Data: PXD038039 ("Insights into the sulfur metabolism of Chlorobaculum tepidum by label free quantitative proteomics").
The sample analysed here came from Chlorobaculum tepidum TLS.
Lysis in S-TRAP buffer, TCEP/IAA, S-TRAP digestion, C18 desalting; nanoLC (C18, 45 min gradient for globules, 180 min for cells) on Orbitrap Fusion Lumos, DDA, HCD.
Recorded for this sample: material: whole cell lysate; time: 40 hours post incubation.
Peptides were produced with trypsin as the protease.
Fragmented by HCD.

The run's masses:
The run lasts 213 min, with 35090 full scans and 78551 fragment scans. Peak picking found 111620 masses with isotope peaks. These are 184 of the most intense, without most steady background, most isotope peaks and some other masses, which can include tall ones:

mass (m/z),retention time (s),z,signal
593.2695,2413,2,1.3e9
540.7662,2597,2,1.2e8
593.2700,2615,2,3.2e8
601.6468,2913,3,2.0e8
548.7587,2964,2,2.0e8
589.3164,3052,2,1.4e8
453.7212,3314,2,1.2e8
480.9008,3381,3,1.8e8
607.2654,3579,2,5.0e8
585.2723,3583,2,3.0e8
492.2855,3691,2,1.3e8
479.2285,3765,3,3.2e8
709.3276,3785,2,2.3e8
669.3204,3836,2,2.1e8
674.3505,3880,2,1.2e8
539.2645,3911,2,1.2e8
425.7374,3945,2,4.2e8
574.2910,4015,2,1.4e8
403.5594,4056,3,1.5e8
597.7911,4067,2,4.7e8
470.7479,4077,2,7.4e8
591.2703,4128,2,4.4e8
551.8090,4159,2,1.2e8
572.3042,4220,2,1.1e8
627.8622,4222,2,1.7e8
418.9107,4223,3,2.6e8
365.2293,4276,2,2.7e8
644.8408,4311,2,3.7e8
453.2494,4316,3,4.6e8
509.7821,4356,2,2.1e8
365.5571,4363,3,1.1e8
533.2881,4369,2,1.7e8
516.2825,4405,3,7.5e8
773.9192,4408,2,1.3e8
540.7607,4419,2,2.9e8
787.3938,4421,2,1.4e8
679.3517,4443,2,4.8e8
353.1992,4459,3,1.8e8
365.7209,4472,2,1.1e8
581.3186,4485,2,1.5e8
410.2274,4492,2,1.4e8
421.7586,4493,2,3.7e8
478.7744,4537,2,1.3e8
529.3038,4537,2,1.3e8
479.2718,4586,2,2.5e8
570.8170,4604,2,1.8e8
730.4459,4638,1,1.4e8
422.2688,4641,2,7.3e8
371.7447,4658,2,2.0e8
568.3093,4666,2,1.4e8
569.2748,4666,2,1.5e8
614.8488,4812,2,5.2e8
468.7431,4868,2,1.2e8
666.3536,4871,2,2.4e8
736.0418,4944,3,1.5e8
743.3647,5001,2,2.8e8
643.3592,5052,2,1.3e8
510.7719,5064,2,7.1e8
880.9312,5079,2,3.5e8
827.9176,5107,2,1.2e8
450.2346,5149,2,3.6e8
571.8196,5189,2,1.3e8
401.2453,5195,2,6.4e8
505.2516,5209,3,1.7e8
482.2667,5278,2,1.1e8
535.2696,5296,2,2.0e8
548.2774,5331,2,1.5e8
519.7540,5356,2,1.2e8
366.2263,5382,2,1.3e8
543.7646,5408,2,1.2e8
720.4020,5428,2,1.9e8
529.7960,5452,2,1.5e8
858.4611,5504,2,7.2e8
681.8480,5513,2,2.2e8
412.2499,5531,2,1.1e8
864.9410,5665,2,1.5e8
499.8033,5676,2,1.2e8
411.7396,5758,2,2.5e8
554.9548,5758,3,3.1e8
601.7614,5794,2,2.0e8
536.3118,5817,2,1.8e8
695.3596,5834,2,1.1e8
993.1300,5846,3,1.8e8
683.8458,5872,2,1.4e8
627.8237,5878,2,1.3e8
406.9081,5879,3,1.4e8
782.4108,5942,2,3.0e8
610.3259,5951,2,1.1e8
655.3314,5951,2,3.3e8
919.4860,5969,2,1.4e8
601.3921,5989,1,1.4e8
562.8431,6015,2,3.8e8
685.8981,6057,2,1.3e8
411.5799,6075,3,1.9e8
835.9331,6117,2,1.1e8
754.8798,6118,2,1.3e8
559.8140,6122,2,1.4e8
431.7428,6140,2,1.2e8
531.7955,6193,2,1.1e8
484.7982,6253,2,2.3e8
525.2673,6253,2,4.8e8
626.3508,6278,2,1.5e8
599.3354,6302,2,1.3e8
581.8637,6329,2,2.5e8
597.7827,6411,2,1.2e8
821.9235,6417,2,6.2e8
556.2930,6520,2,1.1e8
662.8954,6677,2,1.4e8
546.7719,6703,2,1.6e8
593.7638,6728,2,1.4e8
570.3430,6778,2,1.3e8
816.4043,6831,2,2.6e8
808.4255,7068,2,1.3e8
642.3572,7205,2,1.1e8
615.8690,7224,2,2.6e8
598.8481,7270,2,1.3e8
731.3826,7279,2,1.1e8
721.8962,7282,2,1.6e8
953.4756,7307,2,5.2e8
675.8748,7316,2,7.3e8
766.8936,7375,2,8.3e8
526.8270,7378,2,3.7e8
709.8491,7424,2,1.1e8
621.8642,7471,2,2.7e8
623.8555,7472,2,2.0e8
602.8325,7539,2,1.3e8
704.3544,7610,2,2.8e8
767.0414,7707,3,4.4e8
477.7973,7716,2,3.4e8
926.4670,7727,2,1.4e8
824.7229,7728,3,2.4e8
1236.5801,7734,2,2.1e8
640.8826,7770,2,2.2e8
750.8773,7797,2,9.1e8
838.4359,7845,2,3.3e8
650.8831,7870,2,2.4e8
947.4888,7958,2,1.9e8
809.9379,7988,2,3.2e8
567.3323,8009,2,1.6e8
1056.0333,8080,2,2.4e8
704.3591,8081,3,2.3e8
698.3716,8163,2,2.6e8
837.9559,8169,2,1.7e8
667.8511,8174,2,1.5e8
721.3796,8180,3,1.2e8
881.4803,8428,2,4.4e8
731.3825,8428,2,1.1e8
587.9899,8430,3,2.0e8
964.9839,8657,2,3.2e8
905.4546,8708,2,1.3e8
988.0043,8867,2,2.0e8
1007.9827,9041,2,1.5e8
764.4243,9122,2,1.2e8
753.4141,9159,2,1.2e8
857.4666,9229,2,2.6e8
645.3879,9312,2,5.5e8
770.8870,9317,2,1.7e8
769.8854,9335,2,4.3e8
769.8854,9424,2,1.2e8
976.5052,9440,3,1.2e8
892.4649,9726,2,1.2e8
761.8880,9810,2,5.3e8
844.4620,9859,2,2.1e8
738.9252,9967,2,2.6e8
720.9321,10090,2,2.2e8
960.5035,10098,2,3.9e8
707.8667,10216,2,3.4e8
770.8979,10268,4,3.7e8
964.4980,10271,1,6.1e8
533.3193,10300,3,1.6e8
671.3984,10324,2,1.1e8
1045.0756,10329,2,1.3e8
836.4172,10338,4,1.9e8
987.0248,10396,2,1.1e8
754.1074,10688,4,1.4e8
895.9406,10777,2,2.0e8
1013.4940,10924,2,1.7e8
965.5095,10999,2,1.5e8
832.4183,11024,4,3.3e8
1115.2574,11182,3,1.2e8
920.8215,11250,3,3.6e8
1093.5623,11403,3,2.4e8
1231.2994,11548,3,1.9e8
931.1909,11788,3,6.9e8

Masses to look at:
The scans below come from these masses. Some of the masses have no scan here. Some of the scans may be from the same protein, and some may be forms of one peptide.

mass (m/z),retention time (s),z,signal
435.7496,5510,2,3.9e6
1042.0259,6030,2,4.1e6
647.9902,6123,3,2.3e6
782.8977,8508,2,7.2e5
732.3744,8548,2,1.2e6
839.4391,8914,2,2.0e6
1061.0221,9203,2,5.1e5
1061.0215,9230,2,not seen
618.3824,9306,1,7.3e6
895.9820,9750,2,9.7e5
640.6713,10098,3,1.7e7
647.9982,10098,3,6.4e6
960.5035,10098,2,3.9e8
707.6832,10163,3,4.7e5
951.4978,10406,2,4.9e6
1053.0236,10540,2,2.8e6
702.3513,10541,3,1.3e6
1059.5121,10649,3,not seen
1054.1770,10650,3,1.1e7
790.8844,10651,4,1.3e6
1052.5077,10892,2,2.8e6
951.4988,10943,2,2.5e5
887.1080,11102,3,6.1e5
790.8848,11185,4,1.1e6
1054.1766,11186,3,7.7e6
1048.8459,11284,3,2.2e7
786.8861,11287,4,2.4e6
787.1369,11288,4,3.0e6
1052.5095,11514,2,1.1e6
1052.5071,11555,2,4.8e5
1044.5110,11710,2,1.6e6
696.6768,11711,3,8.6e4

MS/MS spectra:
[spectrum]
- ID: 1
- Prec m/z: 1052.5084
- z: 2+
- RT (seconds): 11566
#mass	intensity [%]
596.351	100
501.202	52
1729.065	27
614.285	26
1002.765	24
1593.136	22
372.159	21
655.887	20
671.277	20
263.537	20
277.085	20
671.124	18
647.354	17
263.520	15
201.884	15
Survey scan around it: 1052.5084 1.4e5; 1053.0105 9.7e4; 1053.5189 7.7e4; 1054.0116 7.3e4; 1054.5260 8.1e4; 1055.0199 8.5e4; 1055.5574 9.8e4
Plausible peptides:
#1 [Gln->pyro-Glu]-QIM[Oxidation]ELMDAVDSYIPQPVR (confidence 60%)
Source protein: Elongation factor Tu (tuf, Q8KAH0), if the peptide is right
Fragment ions: int. M[Oxidation]E 277.085; b3 372.159; b4 501.202; y5 596.351; b5 614.285

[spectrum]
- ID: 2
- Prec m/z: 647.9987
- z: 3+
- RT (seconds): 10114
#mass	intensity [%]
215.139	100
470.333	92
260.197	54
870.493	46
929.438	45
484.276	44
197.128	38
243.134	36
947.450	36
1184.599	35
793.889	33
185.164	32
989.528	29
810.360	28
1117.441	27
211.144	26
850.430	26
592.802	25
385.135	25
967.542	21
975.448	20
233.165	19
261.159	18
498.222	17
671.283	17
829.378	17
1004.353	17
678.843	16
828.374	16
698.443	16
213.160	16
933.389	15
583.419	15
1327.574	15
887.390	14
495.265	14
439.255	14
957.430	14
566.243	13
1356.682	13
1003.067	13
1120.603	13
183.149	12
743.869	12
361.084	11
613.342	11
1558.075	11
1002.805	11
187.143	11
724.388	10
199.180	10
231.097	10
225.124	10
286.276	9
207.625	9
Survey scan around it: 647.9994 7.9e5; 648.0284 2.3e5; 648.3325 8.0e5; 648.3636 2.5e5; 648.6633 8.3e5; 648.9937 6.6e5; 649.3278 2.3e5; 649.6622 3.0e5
Plausible peptides: no confident match

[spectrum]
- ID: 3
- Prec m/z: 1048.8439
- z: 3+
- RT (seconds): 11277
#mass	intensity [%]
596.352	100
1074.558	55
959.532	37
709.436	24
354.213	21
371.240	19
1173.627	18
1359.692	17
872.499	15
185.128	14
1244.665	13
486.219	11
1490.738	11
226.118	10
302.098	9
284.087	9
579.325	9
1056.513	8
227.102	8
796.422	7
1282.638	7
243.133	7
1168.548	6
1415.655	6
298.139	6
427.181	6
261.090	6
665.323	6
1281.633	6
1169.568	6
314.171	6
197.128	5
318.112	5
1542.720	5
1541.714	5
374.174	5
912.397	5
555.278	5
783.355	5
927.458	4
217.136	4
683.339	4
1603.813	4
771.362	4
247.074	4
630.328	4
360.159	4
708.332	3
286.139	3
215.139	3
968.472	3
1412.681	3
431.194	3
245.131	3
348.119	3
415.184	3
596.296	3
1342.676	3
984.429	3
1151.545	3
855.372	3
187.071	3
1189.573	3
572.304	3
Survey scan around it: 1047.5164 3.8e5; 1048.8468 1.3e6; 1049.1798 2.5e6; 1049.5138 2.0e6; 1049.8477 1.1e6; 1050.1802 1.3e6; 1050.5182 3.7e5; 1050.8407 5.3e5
Plausible peptides:
#1 ALEGDPEAEKQIMELMDAVDSYIPQPVR (confidence 99%)
Source protein: Elongation factor Tu (tuf, Q8KAH0)
Fragment ions: b2 185.128; int. EG 187.071; int. PV 197.128; int. LE-CO 215.139; int. IM-CO 217.136; int. PQ 226.118; int. PE 227.102; int. LE 243.133; int. IM 245.131; int. MD 247.074; int. ME 261.090; int. EGD-H2O 284.087; int. DAV 286.139; int. PEA 298.139; int. EGD 302.098; b3 314.171; int. MDA 318.112; y3-NH3 354.213; int. LMD 360.159; y3 371.240; int. IME 374.174; int. LEGD 415.184; int. PEAE 427.181; int. LMDA 431.194; b5 486.219; int. PEAEK 555.278; y5-NH3 579.325; y5 596.352; int. PEAEKQ 683.339; y6 709.436; b14^2+ 771.362; b8 783.355; y7 872.499; b9 912.397; y8 959.532; y9 1074.558; b11 1168.548; y10 1173.627; y11 1244.665; b12 1281.633; b12 iso1 1282.638; y12-NH3 1342.676; y12 1359.692; b13 1412.681; y13 1490.738; b14 1541.714; b14 iso1 1542.720; y14 1603.813

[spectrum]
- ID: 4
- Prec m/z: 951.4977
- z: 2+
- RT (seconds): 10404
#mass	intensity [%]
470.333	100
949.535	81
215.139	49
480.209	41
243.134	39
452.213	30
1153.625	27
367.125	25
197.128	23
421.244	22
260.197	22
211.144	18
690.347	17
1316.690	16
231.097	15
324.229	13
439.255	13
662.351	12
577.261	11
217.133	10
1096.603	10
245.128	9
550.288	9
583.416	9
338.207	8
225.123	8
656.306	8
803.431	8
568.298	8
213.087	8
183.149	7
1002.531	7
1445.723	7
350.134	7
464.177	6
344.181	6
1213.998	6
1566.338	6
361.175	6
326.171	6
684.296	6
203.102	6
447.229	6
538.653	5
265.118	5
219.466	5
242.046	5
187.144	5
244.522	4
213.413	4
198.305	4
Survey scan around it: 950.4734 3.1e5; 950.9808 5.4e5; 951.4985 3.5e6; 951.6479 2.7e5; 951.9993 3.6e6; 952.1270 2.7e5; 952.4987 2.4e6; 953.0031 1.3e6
Plausible peptides:
#1 ELLTEYGFPGD[Dehydrated]DIPIIK (confidence 45%)
#2 ELLTEYGFPGDD[Dehydrated]IPIIK (confidence 45%)
Source protein: Elongation factor Tu (tuf, Q8KAH0)
Fragment ions for the first candidate: int. IP-CO 183.149; int. TE-CO 203.102; int. IP 211.144; int. TE-H2O 213.087; a2 215.139; int. FP-CO 217.133; b2-H2O 225.123; int. TE 231.097; b2 243.134; int. FP 245.128; y2 260.197; int. IPI 324.229; int. DIP 326.171; b3-H2O 338.207; int. LTE 344.181; int. EYG 350.134; int. PGD[Dehydrated]D 367.125; b4-H2O 439.255; y4 470.333; int. PGD[Dehydrated]DI 480.209; b5-H2O 568.298; int. PGD[Dehydrated]DIP 577.261; y5 583.416; y9 949.535; y10 1096.603; y11 1153.625; y12 1316.690; y13 1445.723

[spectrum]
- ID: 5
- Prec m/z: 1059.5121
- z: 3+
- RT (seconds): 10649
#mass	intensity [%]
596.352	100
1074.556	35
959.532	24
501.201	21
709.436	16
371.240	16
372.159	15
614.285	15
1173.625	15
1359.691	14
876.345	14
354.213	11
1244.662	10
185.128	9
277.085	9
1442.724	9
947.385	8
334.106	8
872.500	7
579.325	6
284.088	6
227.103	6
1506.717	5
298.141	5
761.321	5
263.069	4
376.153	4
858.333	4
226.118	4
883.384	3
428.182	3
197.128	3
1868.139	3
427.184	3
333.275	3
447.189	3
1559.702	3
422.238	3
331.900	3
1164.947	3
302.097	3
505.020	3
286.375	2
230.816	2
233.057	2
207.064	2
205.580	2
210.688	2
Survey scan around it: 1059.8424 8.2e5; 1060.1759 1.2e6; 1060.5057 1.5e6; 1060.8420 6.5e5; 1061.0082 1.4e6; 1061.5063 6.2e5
Compared with scan 3, this peptide measures about 32.00 Da heavier. Recurring here: scan 3's y5, y6, y7, y8, y9, y10, y11 and y12.
Plausible peptides:
#1 ALEGDPEAEKQIM[Oxidation]ELM[Oxidation]DAVDSYIPQPVR (confidence 90%)
Source protein: Elongation factor Tu (tuf, Q8KAH0)
Fragment ions: b2 185.128; int. PV 197.128; int. PQ 226.118; int. PE 227.103; int. M[Oxidation]D 263.069; int. M[Oxidation]E 277.085; int. EGD-H2O 284.088; int. PEA 298.141; int. EGD 302.097; int. M[Oxidation]DA 334.106; y3-NH3 354.213; y3 371.240; int. LM[Oxidation]D 376.153; int. PQPV 422.238; int. PEAE 427.184; int. LM[Oxidation]DA 447.189; y5-NH3 579.325; y5 596.352; y6 709.436; y7 872.500; y8 959.532; y9 1074.556; y10 1173.625; y11 1244.662; y12 1359.691; y13-CH4SO 1442.724; y13 1506.717

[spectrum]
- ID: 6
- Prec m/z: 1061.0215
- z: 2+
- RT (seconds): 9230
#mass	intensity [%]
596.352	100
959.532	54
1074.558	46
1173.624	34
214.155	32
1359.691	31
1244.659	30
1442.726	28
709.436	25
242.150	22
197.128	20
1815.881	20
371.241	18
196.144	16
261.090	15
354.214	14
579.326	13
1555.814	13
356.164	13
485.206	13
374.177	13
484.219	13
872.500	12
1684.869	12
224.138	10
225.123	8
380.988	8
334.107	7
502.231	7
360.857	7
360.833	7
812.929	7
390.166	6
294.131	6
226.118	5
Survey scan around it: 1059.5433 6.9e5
Compared with scan 5, the neutral mass is about 1055.49 Da lighter. The peaks in common include that scan's y5, y6, y7, y8, y9, y10, y11 and y12.
Plausible peptides:
#1 QIMELM[Oxidation]DAVDSYIPQPVR (confidence 99%)
Source protein: Elongation factor Tu (tuf, Q8KAH0)
Fragment ions: int. PV 197.128; a2 214.155; b2-H2O 224.138; b2-NH3 225.123; int. PQ 226.118; b2 242.150; int. ME 261.090; int. M[Oxidation]DA 334.107; y3-NH3 354.214; b3-NH3 356.164; y3 371.241; int. IME 374.177; b4-H2O 484.219; b4-NH3 485.206; b4 502.231; y5-NH3 579.326; y5 596.352; y6 709.436; y7 872.500; y8 959.532; y9 1074.558; y10 1173.624; y11 1244.659; y12 1359.691; y13-CH4SO 1442.726; y14-CH4SO 1555.814

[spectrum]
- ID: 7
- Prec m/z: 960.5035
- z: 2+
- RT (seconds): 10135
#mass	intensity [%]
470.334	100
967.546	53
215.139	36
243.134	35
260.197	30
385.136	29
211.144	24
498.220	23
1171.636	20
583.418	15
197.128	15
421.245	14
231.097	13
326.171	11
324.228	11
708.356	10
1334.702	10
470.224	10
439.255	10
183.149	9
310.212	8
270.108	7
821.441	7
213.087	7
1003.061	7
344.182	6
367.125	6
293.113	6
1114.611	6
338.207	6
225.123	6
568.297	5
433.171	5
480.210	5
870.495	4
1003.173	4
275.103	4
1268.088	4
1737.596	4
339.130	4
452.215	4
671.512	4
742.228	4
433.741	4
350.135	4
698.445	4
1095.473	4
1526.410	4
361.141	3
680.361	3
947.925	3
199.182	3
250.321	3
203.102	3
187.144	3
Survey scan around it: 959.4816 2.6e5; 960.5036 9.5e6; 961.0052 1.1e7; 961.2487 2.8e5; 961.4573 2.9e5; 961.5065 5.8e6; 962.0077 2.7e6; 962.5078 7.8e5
Plausible peptides:
#1 ELLTEYGFPGDDIPIIK (confidence 99%)
Source protein: Elongation factor Tu (tuf, Q8KAH0)
Fragment ions: int. IP-CO 183.149; int. TE-CO 203.102; int. IP 211.144; int. TE-H2O 213.087; a2 215.139; b2-H2O 225.123; int. TE 231.097; b2 243.134; y2 260.197; int. PGD 270.108; int. EY-H2O 275.103; int. EY 293.113; int. IPI 324.228; int. DIP 326.171; b3-H2O 338.207; int. LTE 344.182; int. EYG 350.135; int. PGDD 385.136; b4-H2O 439.255; y4 470.334; int. PGDDI 498.220; b5-H2O 568.297; y5 583.418; y6 698.445; y8 870.495; y9 967.546; y10 1114.611; y11 1171.636; y12 1334.702

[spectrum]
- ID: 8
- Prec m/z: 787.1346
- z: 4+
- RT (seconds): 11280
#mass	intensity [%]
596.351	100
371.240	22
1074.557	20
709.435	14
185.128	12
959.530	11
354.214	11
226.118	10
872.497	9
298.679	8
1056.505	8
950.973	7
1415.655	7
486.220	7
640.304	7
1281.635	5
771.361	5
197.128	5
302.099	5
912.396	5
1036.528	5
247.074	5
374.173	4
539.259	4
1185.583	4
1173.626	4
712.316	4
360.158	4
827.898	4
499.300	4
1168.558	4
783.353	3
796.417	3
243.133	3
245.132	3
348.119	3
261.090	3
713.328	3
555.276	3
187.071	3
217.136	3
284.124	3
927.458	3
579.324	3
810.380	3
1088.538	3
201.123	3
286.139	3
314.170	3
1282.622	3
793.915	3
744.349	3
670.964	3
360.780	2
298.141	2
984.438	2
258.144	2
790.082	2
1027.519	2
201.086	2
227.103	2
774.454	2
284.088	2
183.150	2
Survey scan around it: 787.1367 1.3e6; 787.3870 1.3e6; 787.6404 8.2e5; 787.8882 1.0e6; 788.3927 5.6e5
Plausible peptides:
#1 ALEGDPEAEKQIMELMDAVDSYIPQPVR via the M+1 peak (confidence 99%)
Source protein: Elongation factor Tu (tuf, Q8KAH0)
Fragment ions: b2 185.128; int. EG 187.071; int. PV 197.128; int. EA 201.086; int. IM-CO 217.136; int. PQ 226.118; int. PE 227.103; int. LE 243.133; int. IM 245.132; int. MD 247.074; int. EK 258.144; int. ME 261.090; int. EGD-H2O 284.088; int. DAV 286.139; int. PEA 298.141; y5^2+ 298.679; int. EGD 302.099; b3 314.170; y3-NH3 354.214; int. LMD 360.158; y3 371.240; int. IME 374.173; b5 486.220; y4 499.300; int. PEAEK 555.276; y5-NH3 579.324; y5 596.351; y6 709.435; b7 712.316; b14^2+ 771.361; b8 783.353; b15^2+ 827.898; y7 872.497; b9 912.396; y8 959.530; y9 1074.557; b11 1168.558; y10 1173.626; b12 1281.635

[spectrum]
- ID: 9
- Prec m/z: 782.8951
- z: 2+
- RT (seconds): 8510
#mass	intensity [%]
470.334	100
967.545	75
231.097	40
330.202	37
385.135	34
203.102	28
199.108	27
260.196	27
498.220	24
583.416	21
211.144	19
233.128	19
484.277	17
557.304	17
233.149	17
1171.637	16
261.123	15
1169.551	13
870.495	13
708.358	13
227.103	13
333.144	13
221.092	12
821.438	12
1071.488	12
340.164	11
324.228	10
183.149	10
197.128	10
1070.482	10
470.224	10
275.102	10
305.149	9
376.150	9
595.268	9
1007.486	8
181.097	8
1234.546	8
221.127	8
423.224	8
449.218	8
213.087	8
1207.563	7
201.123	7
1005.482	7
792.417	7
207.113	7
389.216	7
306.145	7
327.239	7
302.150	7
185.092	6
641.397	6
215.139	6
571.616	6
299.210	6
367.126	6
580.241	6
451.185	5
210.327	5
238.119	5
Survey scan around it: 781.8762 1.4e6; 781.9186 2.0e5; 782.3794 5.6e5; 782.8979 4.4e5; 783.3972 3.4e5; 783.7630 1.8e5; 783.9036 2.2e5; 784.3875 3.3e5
Against scan 7, the neutral mass is about 355.22 Da lighter. Recurring here: that scan's y2, y4, y5, y8, y9 and y11.
Plausible peptides:
#1 TEYGFPGDDIPIIK (confidence 99%)
Source protein: Elongation factor Tu (tuf, Q8KAH0)
Fragment ions: int. IP-CO 183.149; a2 203.102; int. IP 211.144; b2-H2O 213.087; int. YG 221.092; b2 231.097; y2 260.196; int. GFP 302.150; int. IPI 324.228; b3-H2O 376.150; int. PGDD 385.135; b4 451.185; y4 470.334; y9^2+ 484.277; int. PGDDI 498.220; b5-H2O 580.241; y5 583.416; int. PGDDIP 595.268; y8 870.495; y9 967.545; y11 1171.637

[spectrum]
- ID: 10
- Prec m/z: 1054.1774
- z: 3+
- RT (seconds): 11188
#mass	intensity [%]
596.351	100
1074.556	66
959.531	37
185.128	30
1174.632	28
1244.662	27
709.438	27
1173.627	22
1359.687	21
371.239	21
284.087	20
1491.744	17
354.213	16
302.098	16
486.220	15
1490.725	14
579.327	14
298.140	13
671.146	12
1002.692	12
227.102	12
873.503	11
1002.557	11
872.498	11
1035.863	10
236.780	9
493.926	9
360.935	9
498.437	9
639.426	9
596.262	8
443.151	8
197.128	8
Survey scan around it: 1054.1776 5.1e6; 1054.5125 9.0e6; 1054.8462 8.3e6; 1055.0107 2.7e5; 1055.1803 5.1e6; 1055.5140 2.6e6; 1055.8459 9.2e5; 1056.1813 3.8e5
Compared with scan 5, this peptide measures about 16.00 Da lighter. Recurring here: that scan's y5, y6, y7, y8, y9, y10, y11 and y12. Shifted by that mass: scan 5's y13 to 1490.725.
Plausible peptides:
#1 ALEGDPEAEKQIM[Oxidation]ELMDAVDSYIPQPVR (confidence 85%)
Source protein: Elongation factor Tu (tuf, Q8KAH0)
Fragment ions: b2 185.128; int. PV 197.128; int. PE 227.102; int. EGD-H2O 284.087; int. PEA 298.140; int. EGD 302.098; y3-NH3 354.213; y3 371.239; b5 486.220; y5-NH3 579.327; y5 596.351; y6 709.438; y7 872.498; y7 iso1 873.503; y8 959.531; y9 1074.556; y10 1173.627; y10 iso1 1174.632; y11 1244.662; y12 1359.687; y13 1490.725

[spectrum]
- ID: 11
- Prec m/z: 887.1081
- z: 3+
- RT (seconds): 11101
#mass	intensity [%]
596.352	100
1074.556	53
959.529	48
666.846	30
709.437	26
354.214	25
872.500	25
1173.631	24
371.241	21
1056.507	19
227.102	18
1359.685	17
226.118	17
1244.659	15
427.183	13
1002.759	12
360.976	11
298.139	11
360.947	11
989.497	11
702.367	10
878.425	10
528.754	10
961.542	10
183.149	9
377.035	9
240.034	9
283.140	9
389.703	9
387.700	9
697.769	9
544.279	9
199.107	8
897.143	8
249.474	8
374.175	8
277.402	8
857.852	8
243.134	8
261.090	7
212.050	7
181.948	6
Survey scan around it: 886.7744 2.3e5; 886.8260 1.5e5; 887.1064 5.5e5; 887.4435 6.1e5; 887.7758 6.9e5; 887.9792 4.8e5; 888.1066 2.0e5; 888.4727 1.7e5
Against scan 3, this peptide measures about 485.21 Da lighter. Recurring here: scan 3's y5, y6, y7, y8, y9, y10, y11 and y12. Shifted by that mass, divided by the ion's charge: that scan's b8 to 298.139 (b3 here), b9 to 427.183 (b4 here), b14 to 1056.507 (b9 here), b14^2+ to 528.754 (b9^2+ here).
Plausible peptides:
#1 PEAEKQIMELMDAVDSYIPQPVR (confidence 99%)
Source protein: Elongation factor Tu (tuf, Q8KAH0)
Fragment ions: a2 199.107; int. PQ 226.118; b2 227.102; int. EL 243.134; int. ME 261.090; b3 298.139; y3-NH3 354.214; y3 371.241; int. IME 374.175; b4 427.183; b9^2+ 528.754; y5 596.352; y6 709.437; y7 872.500; y8 959.529; b9 1056.507; y9 1074.556; y10 1173.631; y11 1244.659; y12 1359.685

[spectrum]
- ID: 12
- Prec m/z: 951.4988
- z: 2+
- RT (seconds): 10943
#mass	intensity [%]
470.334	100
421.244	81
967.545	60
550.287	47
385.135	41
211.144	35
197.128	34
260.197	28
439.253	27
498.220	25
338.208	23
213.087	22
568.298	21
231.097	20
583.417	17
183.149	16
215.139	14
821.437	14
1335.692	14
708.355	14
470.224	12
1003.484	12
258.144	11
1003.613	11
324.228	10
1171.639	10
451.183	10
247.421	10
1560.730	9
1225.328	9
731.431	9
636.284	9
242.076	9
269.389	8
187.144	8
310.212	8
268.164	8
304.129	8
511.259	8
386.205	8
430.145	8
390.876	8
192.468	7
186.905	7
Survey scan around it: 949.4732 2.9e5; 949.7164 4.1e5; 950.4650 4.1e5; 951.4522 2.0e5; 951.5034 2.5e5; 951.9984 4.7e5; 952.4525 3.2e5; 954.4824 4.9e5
Relative to scan 7, this peptide measures about 18.01 Da lighter. Shared peaks include scan 7's y2, y4, y5, y9 and y11.
Plausible peptides:
#1 [Glu->pyro-Glu]-ELLTEYGFPGDDIPIIK (confidence 75%)
Source protein: Elongation factor Tu (tuf, Q8KAH0), if the peptide is right
Fragment ions: int. IP-CO 183.149; int. LT-CO 187.144; a2 197.128; int. IP 211.144; int. TE-H2O 213.087; int. LT 215.139; int. TE 231.097; y2 260.197; a3 310.212; int. IPI 324.228; b3 338.208; int. PGDD 385.135; b4-H2O 421.244; b4 439.253; int. TEYG 451.183; y4 470.334; int. PGDDI 498.220; b5-H2O 550.287; b5 568.298; y5 583.417; y9 967.545; y11 1171.639

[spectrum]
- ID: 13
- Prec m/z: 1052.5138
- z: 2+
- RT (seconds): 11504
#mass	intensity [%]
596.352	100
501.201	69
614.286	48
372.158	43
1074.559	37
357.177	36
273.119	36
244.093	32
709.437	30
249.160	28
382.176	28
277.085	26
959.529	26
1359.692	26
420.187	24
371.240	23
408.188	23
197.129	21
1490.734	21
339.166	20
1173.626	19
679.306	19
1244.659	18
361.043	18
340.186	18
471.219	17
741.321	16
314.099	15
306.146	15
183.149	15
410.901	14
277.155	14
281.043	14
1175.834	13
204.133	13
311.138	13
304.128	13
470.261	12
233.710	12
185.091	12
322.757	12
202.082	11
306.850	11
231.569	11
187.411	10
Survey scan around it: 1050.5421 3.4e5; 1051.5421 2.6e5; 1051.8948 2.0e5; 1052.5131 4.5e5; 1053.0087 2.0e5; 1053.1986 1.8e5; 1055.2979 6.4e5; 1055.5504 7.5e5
Compared with scan 6, this peptide measures about 17.02 Da lighter. Recurring here: that scan's y3, y5, y6, y8, y9, y10, y11 and y12.
Plausible peptides:
#1 [Gln->pyro-Glu]-QIM[Oxidation]ELMDAVDSYIPQPVR (confidence 90%)
Source protein: Elongation factor Tu (tuf, Q8KAH0)
Fragment ions: a2 197.129; int. YI-CO 249.160; int. M[Oxidation]E 277.085; int. YI 277.155; y3 371.240; b3 372.158; b4 501.201; y5 596.352; b5 614.286; y6 709.437; y8 959.529; y9 1074.559; y10 1173.626; y11 1244.659; y12 1359.692; y13 1490.734

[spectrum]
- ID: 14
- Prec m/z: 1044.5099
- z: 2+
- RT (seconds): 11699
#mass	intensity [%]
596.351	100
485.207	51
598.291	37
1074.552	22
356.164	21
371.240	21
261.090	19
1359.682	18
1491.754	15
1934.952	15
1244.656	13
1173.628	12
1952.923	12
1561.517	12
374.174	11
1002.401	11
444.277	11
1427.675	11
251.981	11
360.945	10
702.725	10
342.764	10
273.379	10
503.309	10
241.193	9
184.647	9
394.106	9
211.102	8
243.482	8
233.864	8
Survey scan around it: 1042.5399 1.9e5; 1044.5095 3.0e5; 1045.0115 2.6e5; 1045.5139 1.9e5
Relative to scan 13, this peptide measures about 16.01 Da lighter. The peaks in common include scan 13's y3, y5, y9, y10, y11 and y12. Moved by the same mass: that scan's b5 to 598.291.
Plausible peptides:
#1 [Gln->pyro-Glu]-QIMELMDAVDSYIPQPVR (confidence 99%)
Source protein: Elongation factor Tu (tuf, Q8KAH0)
Fragment ions: int. ME 261.090; b3 356.164; y3 371.240; int. IME 374.174; b4 485.207; y5 596.351; b5 598.291; y9 1074.552; y10 1173.628; y11 1244.656; y12 1359.682

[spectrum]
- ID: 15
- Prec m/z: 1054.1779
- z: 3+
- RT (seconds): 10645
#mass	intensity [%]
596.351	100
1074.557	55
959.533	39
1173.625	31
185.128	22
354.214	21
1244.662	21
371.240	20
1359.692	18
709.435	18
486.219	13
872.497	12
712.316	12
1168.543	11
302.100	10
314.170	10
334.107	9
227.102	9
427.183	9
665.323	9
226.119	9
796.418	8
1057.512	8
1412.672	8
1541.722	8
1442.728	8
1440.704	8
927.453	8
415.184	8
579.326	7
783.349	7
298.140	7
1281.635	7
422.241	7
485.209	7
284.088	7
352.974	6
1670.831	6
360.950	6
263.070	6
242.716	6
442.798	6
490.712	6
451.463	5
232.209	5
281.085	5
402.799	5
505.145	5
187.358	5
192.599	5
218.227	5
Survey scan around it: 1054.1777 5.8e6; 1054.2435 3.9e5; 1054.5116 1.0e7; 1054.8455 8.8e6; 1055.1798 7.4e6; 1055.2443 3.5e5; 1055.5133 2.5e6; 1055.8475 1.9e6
Same precursor as scan 10, but 9 min earlier. A modification may sit on another residue here, which would move the fragments between the two sites. The peaks in common include scan 10's y5, y6, y7, y8, y9, y10, y11 and y12.
Plausible peptides:
#1 ALEGDPEAEKQIMELM[Oxidation]DAVDSYIPQPVR (confidence 98%)
Source protein: Elongation factor Tu (tuf, Q8KAH0)
Fragment ions: b2 185.128; int. PQ 226.119; int. PE 227.102; int. M[Oxidation]D 263.070; int. EGD-H2O 284.088; int. PEA 298.140; int. EGD 302.100; b3 314.170; int. M[Oxidation]DA 334.107; y3-NH3 354.214; y3 371.240; int. LEGD 415.184; int. PQPV 422.241; int. PEAE 427.183; b5 486.219; y5-NH3 579.326; y5 596.351; y6 709.435; b7 712.316; b8 783.349; y7 872.497; y8 959.533; y9 1074.557; b11 1168.543; y10 1173.625; y11 1244.662; b12 1281.635; y12 1359.692; b13 1412.672; y13-CH4SO 1442.728; b14 1541.722

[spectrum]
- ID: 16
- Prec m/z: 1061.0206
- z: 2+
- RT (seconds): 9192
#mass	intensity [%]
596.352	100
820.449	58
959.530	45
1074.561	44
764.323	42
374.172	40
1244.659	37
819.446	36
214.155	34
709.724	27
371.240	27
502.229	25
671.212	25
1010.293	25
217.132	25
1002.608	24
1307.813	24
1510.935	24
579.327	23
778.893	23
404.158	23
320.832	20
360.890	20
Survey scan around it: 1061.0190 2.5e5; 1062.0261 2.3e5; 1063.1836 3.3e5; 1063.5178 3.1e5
Same precursor as scan 6. Shared peaks include scan 6's b4, y3, y5, y8, y9 and y11.
Plausible peptides:
#1 QIMELM[Oxidation]DAVDSYIPQPVR (confidence 90%)
Source protein: Elongation factor Tu (tuf, Q8KAH0)
Fragment ions: a2 214.155; y3 371.240; int. IME 374.172; b4 502.229; y5-NH3 579.327; y5 596.352; y8 959.530; y9 1074.561; y11 1244.659

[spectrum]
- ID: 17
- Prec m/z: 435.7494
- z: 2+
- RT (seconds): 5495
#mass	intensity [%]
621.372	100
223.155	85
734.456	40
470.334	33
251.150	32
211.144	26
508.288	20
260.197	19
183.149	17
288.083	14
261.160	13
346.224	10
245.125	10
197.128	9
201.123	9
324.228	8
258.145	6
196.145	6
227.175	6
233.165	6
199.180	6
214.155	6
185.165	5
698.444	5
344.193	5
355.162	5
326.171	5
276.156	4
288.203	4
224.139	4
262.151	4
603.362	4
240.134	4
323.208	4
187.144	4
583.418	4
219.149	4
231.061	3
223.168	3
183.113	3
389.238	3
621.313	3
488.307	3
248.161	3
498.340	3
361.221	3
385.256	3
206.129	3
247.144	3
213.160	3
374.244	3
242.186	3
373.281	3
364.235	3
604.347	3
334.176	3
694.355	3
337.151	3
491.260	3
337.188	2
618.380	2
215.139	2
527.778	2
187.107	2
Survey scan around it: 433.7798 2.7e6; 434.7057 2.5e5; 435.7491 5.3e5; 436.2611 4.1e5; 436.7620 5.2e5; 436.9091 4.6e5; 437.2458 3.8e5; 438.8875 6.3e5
Compared with scan 9, this peptide measures about 694.29 Da lighter. The peaks in common include scan 9's y2, y4 and y5.
Plausible peptides:
#1 GDDIPIIK (confidence 85%)
Source protein: Elongation factor Tu (tuf, Q8KAH0)
Fragment ions: y2-H2O 242.186; y2 260.197; b3 288.083; y3 373.281; y4 470.334; y5 583.418; y6 698.444

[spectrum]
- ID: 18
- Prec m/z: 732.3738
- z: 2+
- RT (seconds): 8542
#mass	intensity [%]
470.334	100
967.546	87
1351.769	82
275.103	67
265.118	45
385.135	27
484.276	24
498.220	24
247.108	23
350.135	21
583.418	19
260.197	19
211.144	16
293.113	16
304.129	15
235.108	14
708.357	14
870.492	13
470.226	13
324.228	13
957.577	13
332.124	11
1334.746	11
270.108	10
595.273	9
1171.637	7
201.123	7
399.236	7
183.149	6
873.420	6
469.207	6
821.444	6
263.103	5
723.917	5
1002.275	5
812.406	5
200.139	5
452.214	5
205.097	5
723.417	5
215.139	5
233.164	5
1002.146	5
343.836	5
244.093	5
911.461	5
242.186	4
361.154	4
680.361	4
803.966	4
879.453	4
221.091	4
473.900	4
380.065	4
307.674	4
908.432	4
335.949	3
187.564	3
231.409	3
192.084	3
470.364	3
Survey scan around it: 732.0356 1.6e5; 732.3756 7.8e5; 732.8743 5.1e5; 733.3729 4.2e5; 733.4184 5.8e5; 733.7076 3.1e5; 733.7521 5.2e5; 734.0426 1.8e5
Compared with scan 9, this peptide measures about 101.04 Da lighter. Recurring here: scan 9's y2, y4, y5, y8, y9, y9^2+ and y11. Shifted by that mass: scan 9's b4 to 350.135 (b3 here).
Plausible peptides:
#1 EYGFPGDDIPIIK (confidence 99%)
Source protein: Elongation factor Tu (tuf, Q8KAH0)
Fragment ions: int. IP-CO 183.149; int. GF 205.097; int. IP 211.144; int. YG 221.091; y2-H2O 242.186; y2 260.197; a2 265.118; int. PGD 270.108; b2-H2O 275.103; b2 293.113; int. IPI 324.228; b3-H2O 332.124; b3 350.135; int. PGDD 385.135; y4 470.334; y9^2+ 484.276; int. PGDDI 498.220; y5 583.418; int. PGDDIP 595.273; y8 870.492; y9 967.546; y11 1171.637

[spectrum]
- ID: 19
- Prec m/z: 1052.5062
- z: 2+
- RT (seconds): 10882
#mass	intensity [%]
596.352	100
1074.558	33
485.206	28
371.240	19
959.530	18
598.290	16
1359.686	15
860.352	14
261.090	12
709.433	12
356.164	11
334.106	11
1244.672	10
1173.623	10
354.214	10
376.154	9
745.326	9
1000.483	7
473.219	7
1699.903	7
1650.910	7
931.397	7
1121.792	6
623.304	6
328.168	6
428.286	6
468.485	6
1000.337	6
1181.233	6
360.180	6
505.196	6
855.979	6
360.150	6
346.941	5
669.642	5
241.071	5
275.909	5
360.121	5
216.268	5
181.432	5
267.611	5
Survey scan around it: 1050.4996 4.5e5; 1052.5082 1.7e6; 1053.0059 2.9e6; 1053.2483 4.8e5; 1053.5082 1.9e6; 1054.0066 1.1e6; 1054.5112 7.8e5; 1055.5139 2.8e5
The same precursor as scan 13, but 10 min earlier. A modification may sit on another residue here, which would move the fragments between the two sites. Shared peaks include scan 13's y3, y5, y6, y8, y9, y10, y11 and y12.
Plausible peptides:
#1 [Gln->pyro-Glu]-QIMELM[Oxidation]DAVDSYIPQPVR (confidence 99%)
Source protein: Elongation factor Tu (tuf, Q8KAH0)
Fragment ions: int. ME 261.090; a3 328.168; int. M[Oxidation]DA 334.106; y3-NH3 354.214; b3 356.164; y3 371.240; int. LM[Oxidation]D 376.154; b4 485.206; int. ELM[Oxidation]D 505.196; y5 596.352; b5 598.290; y6 709.433; b6 745.326; b7 860.352; b8 931.397; y8 959.530; y9 1074.558; y10 1173.623; y11 1244.672; y12 1359.686

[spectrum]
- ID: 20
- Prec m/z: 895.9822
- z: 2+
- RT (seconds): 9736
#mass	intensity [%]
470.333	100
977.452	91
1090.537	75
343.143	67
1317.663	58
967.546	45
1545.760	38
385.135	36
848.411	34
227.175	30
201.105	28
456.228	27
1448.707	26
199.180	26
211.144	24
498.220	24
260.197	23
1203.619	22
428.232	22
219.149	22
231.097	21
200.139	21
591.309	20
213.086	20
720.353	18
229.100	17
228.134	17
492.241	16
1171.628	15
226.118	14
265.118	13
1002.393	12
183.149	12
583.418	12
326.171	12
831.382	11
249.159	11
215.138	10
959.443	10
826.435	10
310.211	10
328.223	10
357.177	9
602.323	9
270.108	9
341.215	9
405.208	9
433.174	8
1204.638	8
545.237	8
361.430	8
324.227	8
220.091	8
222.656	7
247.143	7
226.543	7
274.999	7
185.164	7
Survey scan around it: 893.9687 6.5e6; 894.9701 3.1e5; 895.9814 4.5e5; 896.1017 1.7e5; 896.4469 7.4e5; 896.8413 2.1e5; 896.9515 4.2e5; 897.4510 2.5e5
Against scan 7, this peptide measures about 129.04 Da lighter. Recurring here: scan 7's y2, y4, y5, y9 and y11.
Plausible peptides:
#1 LLTEYGFPGDDIPIIK (confidence 90%)
Source protein: Elongation factor Tu (tuf, Q8KAH0)
Fragment ions: a2 199.180; b2 227.175; y2 260.197; int. PGD 270.108; b3-H2O 310.211; int. IPI 324.227; int. DIP 326.171; b3 328.223; int. PGDD 385.135; y4 470.333; int. PGDDI 498.220; y5 583.418; b5-H2O 602.323; y9 967.546; y11 1171.628; y12-NH3 1317.663

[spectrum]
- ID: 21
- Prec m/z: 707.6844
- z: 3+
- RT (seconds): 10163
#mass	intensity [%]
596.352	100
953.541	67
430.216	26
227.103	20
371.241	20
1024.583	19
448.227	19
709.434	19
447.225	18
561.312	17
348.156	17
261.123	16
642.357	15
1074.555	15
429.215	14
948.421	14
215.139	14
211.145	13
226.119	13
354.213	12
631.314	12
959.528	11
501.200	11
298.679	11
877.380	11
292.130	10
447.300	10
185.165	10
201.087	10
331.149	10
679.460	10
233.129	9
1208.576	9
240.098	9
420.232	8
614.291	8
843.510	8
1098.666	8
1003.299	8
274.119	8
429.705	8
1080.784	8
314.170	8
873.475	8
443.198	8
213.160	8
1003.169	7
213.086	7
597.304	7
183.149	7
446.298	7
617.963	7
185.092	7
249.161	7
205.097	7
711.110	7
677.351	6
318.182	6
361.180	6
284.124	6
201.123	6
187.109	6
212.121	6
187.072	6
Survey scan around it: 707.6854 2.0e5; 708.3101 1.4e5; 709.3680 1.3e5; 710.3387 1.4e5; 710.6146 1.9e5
Same neutral mass as scan 6, at another charge, but 16 min later. A modification may sit on another residue here, which would move the fragments between the two sites. Shared peaks include that scan's y3, y5, y6, y8 and y9.
Plausible peptides:
#1 QIM[Oxidation]ELMDAVDSYIPQPVR (confidence 90%)
Source protein: Elongation factor Tu (tuf, Q8KAH0)
Fragment ions: y5^2+ 298.679; y3-NH3 354.213; y3 371.241; b4-NH3 501.200; y5 596.352; b5-NH3 614.291; b5 631.314; y6 709.434; b7 877.380; b8 948.421; y8 959.528; y9 1074.555

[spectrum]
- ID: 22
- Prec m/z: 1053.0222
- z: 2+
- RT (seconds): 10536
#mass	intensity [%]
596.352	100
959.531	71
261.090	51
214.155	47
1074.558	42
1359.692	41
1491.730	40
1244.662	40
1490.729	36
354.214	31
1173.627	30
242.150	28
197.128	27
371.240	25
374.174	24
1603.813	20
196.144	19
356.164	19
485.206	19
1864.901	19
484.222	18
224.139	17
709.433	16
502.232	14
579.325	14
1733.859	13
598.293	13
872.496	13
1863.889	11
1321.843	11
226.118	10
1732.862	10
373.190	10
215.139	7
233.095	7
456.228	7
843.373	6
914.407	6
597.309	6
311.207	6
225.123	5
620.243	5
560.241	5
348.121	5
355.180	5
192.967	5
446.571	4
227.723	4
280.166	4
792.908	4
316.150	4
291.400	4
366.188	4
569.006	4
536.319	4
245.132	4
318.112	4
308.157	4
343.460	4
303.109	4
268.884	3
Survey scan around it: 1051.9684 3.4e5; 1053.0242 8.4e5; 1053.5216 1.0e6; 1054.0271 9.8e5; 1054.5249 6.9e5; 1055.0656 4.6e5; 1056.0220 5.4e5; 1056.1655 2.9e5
Against scan 16, this peptide measures about 16.00 Da lighter. Recurring here: scan 16's b4, y3, y5, y8, y9 and y11.
Plausible peptides:
#1 QIMELMDAVDSYIPQPVR (confidence 99%)
Source protein: Elongation factor Tu (tuf, Q8KAH0)
Fragment ions: int. PV 197.128; a2 214.155; b2-H2O 224.139; b2-NH3 225.123; int. PQ 226.118; int. ME-CO 233.095; b2 242.150; int. IM 245.132; int. ME 261.090; int. MDA 318.112; y3-NH3 354.214; b3-H2O 355.180; b3-NH3 356.164; y3 371.240; b3 373.190; int. IME 374.174; b4-H2O 484.222; b4-NH3 485.206; b4 502.232; y5-NH3 579.325; y5 596.352; b5-H2O 597.309; b5-NH3 598.293; y6 709.433; b7-H2O 843.373; y7 872.496; b8-H2O 914.407; y8 959.531; y9 1074.558; y10 1173.627; y11 1244.662; y12 1359.692; y13 1490.729; y13 iso1 1491.730; y14 1603.813; y15 1732.862; y15 iso1 1733.859; y16 1863.889; y16 iso1 1864.901

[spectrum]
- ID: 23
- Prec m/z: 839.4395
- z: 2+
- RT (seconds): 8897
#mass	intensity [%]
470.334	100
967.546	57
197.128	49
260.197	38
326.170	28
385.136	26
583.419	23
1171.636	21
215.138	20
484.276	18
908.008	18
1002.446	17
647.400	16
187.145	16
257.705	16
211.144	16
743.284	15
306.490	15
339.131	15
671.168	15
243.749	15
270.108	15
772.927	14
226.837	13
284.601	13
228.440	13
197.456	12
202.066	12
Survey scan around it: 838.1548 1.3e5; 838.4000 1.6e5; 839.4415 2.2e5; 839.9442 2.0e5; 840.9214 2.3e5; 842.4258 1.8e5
Compared with scan 20, this peptide measures about 113.09 Da lighter. The peaks in common include scan 20's y2, y4, y5, y9 and y11. Shifted by that mass: scan 20's b3 to 215.138 (b2 here).
Plausible peptides:
#1 LTEYGFPGDDIPIIK (confidence 90%)
Source protein: Elongation factor Tu (tuf, Q8KAH0)
Fragment ions: a2 187.145; b2-H2O 197.128; int. IP 211.144; b2 215.138; y2 260.197; int. PGD 270.108; b3-H2O 326.170; int. PGDD 385.136; y4 470.334; y9^2+ 484.276; y5 583.419; y9 967.546; y11 1171.636

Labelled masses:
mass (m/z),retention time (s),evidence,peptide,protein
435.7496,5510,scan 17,GDDIPIIK,tuf
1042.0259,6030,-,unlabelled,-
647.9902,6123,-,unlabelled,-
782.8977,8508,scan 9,TEYGFPGDDIPIIK,tuf
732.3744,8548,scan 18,EYGFPGDDIPIIK,tuf
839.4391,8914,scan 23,LTEYGFPGDDIPIIK,tuf
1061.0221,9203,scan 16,QIMELM[Oxidation]DAVDSYIPQPVR,tuf
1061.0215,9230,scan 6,QIMELM[Oxidation]DAVDSYIPQPVR,tuf
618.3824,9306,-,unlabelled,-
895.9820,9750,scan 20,LLTEYGFPGDDIPIIK,tuf
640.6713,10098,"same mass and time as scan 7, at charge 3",ELLTEYGFPGDDIPIIK,tuf
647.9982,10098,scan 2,unlabelled,-
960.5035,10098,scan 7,ELLTEYGFPGDDIPIIK,tuf
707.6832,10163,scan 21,QIM[Oxidation]ELMDAVDSYIPQPVR,tuf
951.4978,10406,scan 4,ELLTEYGFPGD[Dehydrated]DIPIIK (site uncertain),tuf
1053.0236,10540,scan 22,QIMELMDAVDSYIPQPVR,tuf
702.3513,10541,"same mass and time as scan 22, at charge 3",QIMELMDAVDSYIPQPVR,tuf
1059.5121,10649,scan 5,ALEGDPEAEKQIM[Oxidation]ELM[Oxidation]DAVDSYIPQPVR,tuf
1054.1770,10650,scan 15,ALEGDPEAEKQIMELM[Oxidation]DAVDSYIPQPVR,tuf
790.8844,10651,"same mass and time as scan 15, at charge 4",ALEGDPEAEKQIMELM[Oxidation]DAVDSYIPQPVR,tuf
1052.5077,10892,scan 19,[Gln->pyro-Glu]-QIMELM[Oxidation]DAVDSYIPQPVR,tuf
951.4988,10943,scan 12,[Glu->pyro-Glu]-ELLTEYGFPGDDIPIIK (uncertain),"tuf, if the peptide is right"
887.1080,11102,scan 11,PEAEKQIMELMDAVDSYIPQPVR,tuf
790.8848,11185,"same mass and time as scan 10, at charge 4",ALEGDPEAEKQIM[Oxidation]ELMDAVDSYIPQPVR,tuf
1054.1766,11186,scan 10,ALEGDPEAEKQIM[Oxidation]ELMDAVDSYIPQPVR,tuf
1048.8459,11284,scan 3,ALEGDPEAEKQIMELMDAVDSYIPQPVR,tuf
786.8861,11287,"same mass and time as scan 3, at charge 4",ALEGDPEAEKQIMELMDAVDSYIPQPVR,tuf
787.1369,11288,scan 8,ALEGDPEAEKQIMELMDAVDSYIPQPVR via the M+1 peak,tuf
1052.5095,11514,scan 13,[Gln->pyro-Glu]-QIM[Oxidation]ELMDAVDSYIPQPVR,tuf
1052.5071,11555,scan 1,[Gln->pyro-Glu]-QIM[Oxidation]ELMDAVDSYIPQPVR (uncertain),"tuf, if the peptide is right"
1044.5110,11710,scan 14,[Gln->pyro-Glu]-QIMELMDAVDSYIPQPVR,tuf
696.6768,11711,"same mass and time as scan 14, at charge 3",[Gln->pyro-Glu]-QIMELMDAVDSYIPQPVR,tuf

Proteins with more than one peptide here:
- Scans 3, 4, 5, 6, 7, 8, 9, 10, 11, 13, 14, 15, 16, 17, 18, 19, 20, 21, 22 and 23: 9 peptides of Elongation factor Tu (tuf, Q8KAH0). These scans cover residues 155-171 and 177-204 of its 393 residues. Scans 1 and 12 may belong here too.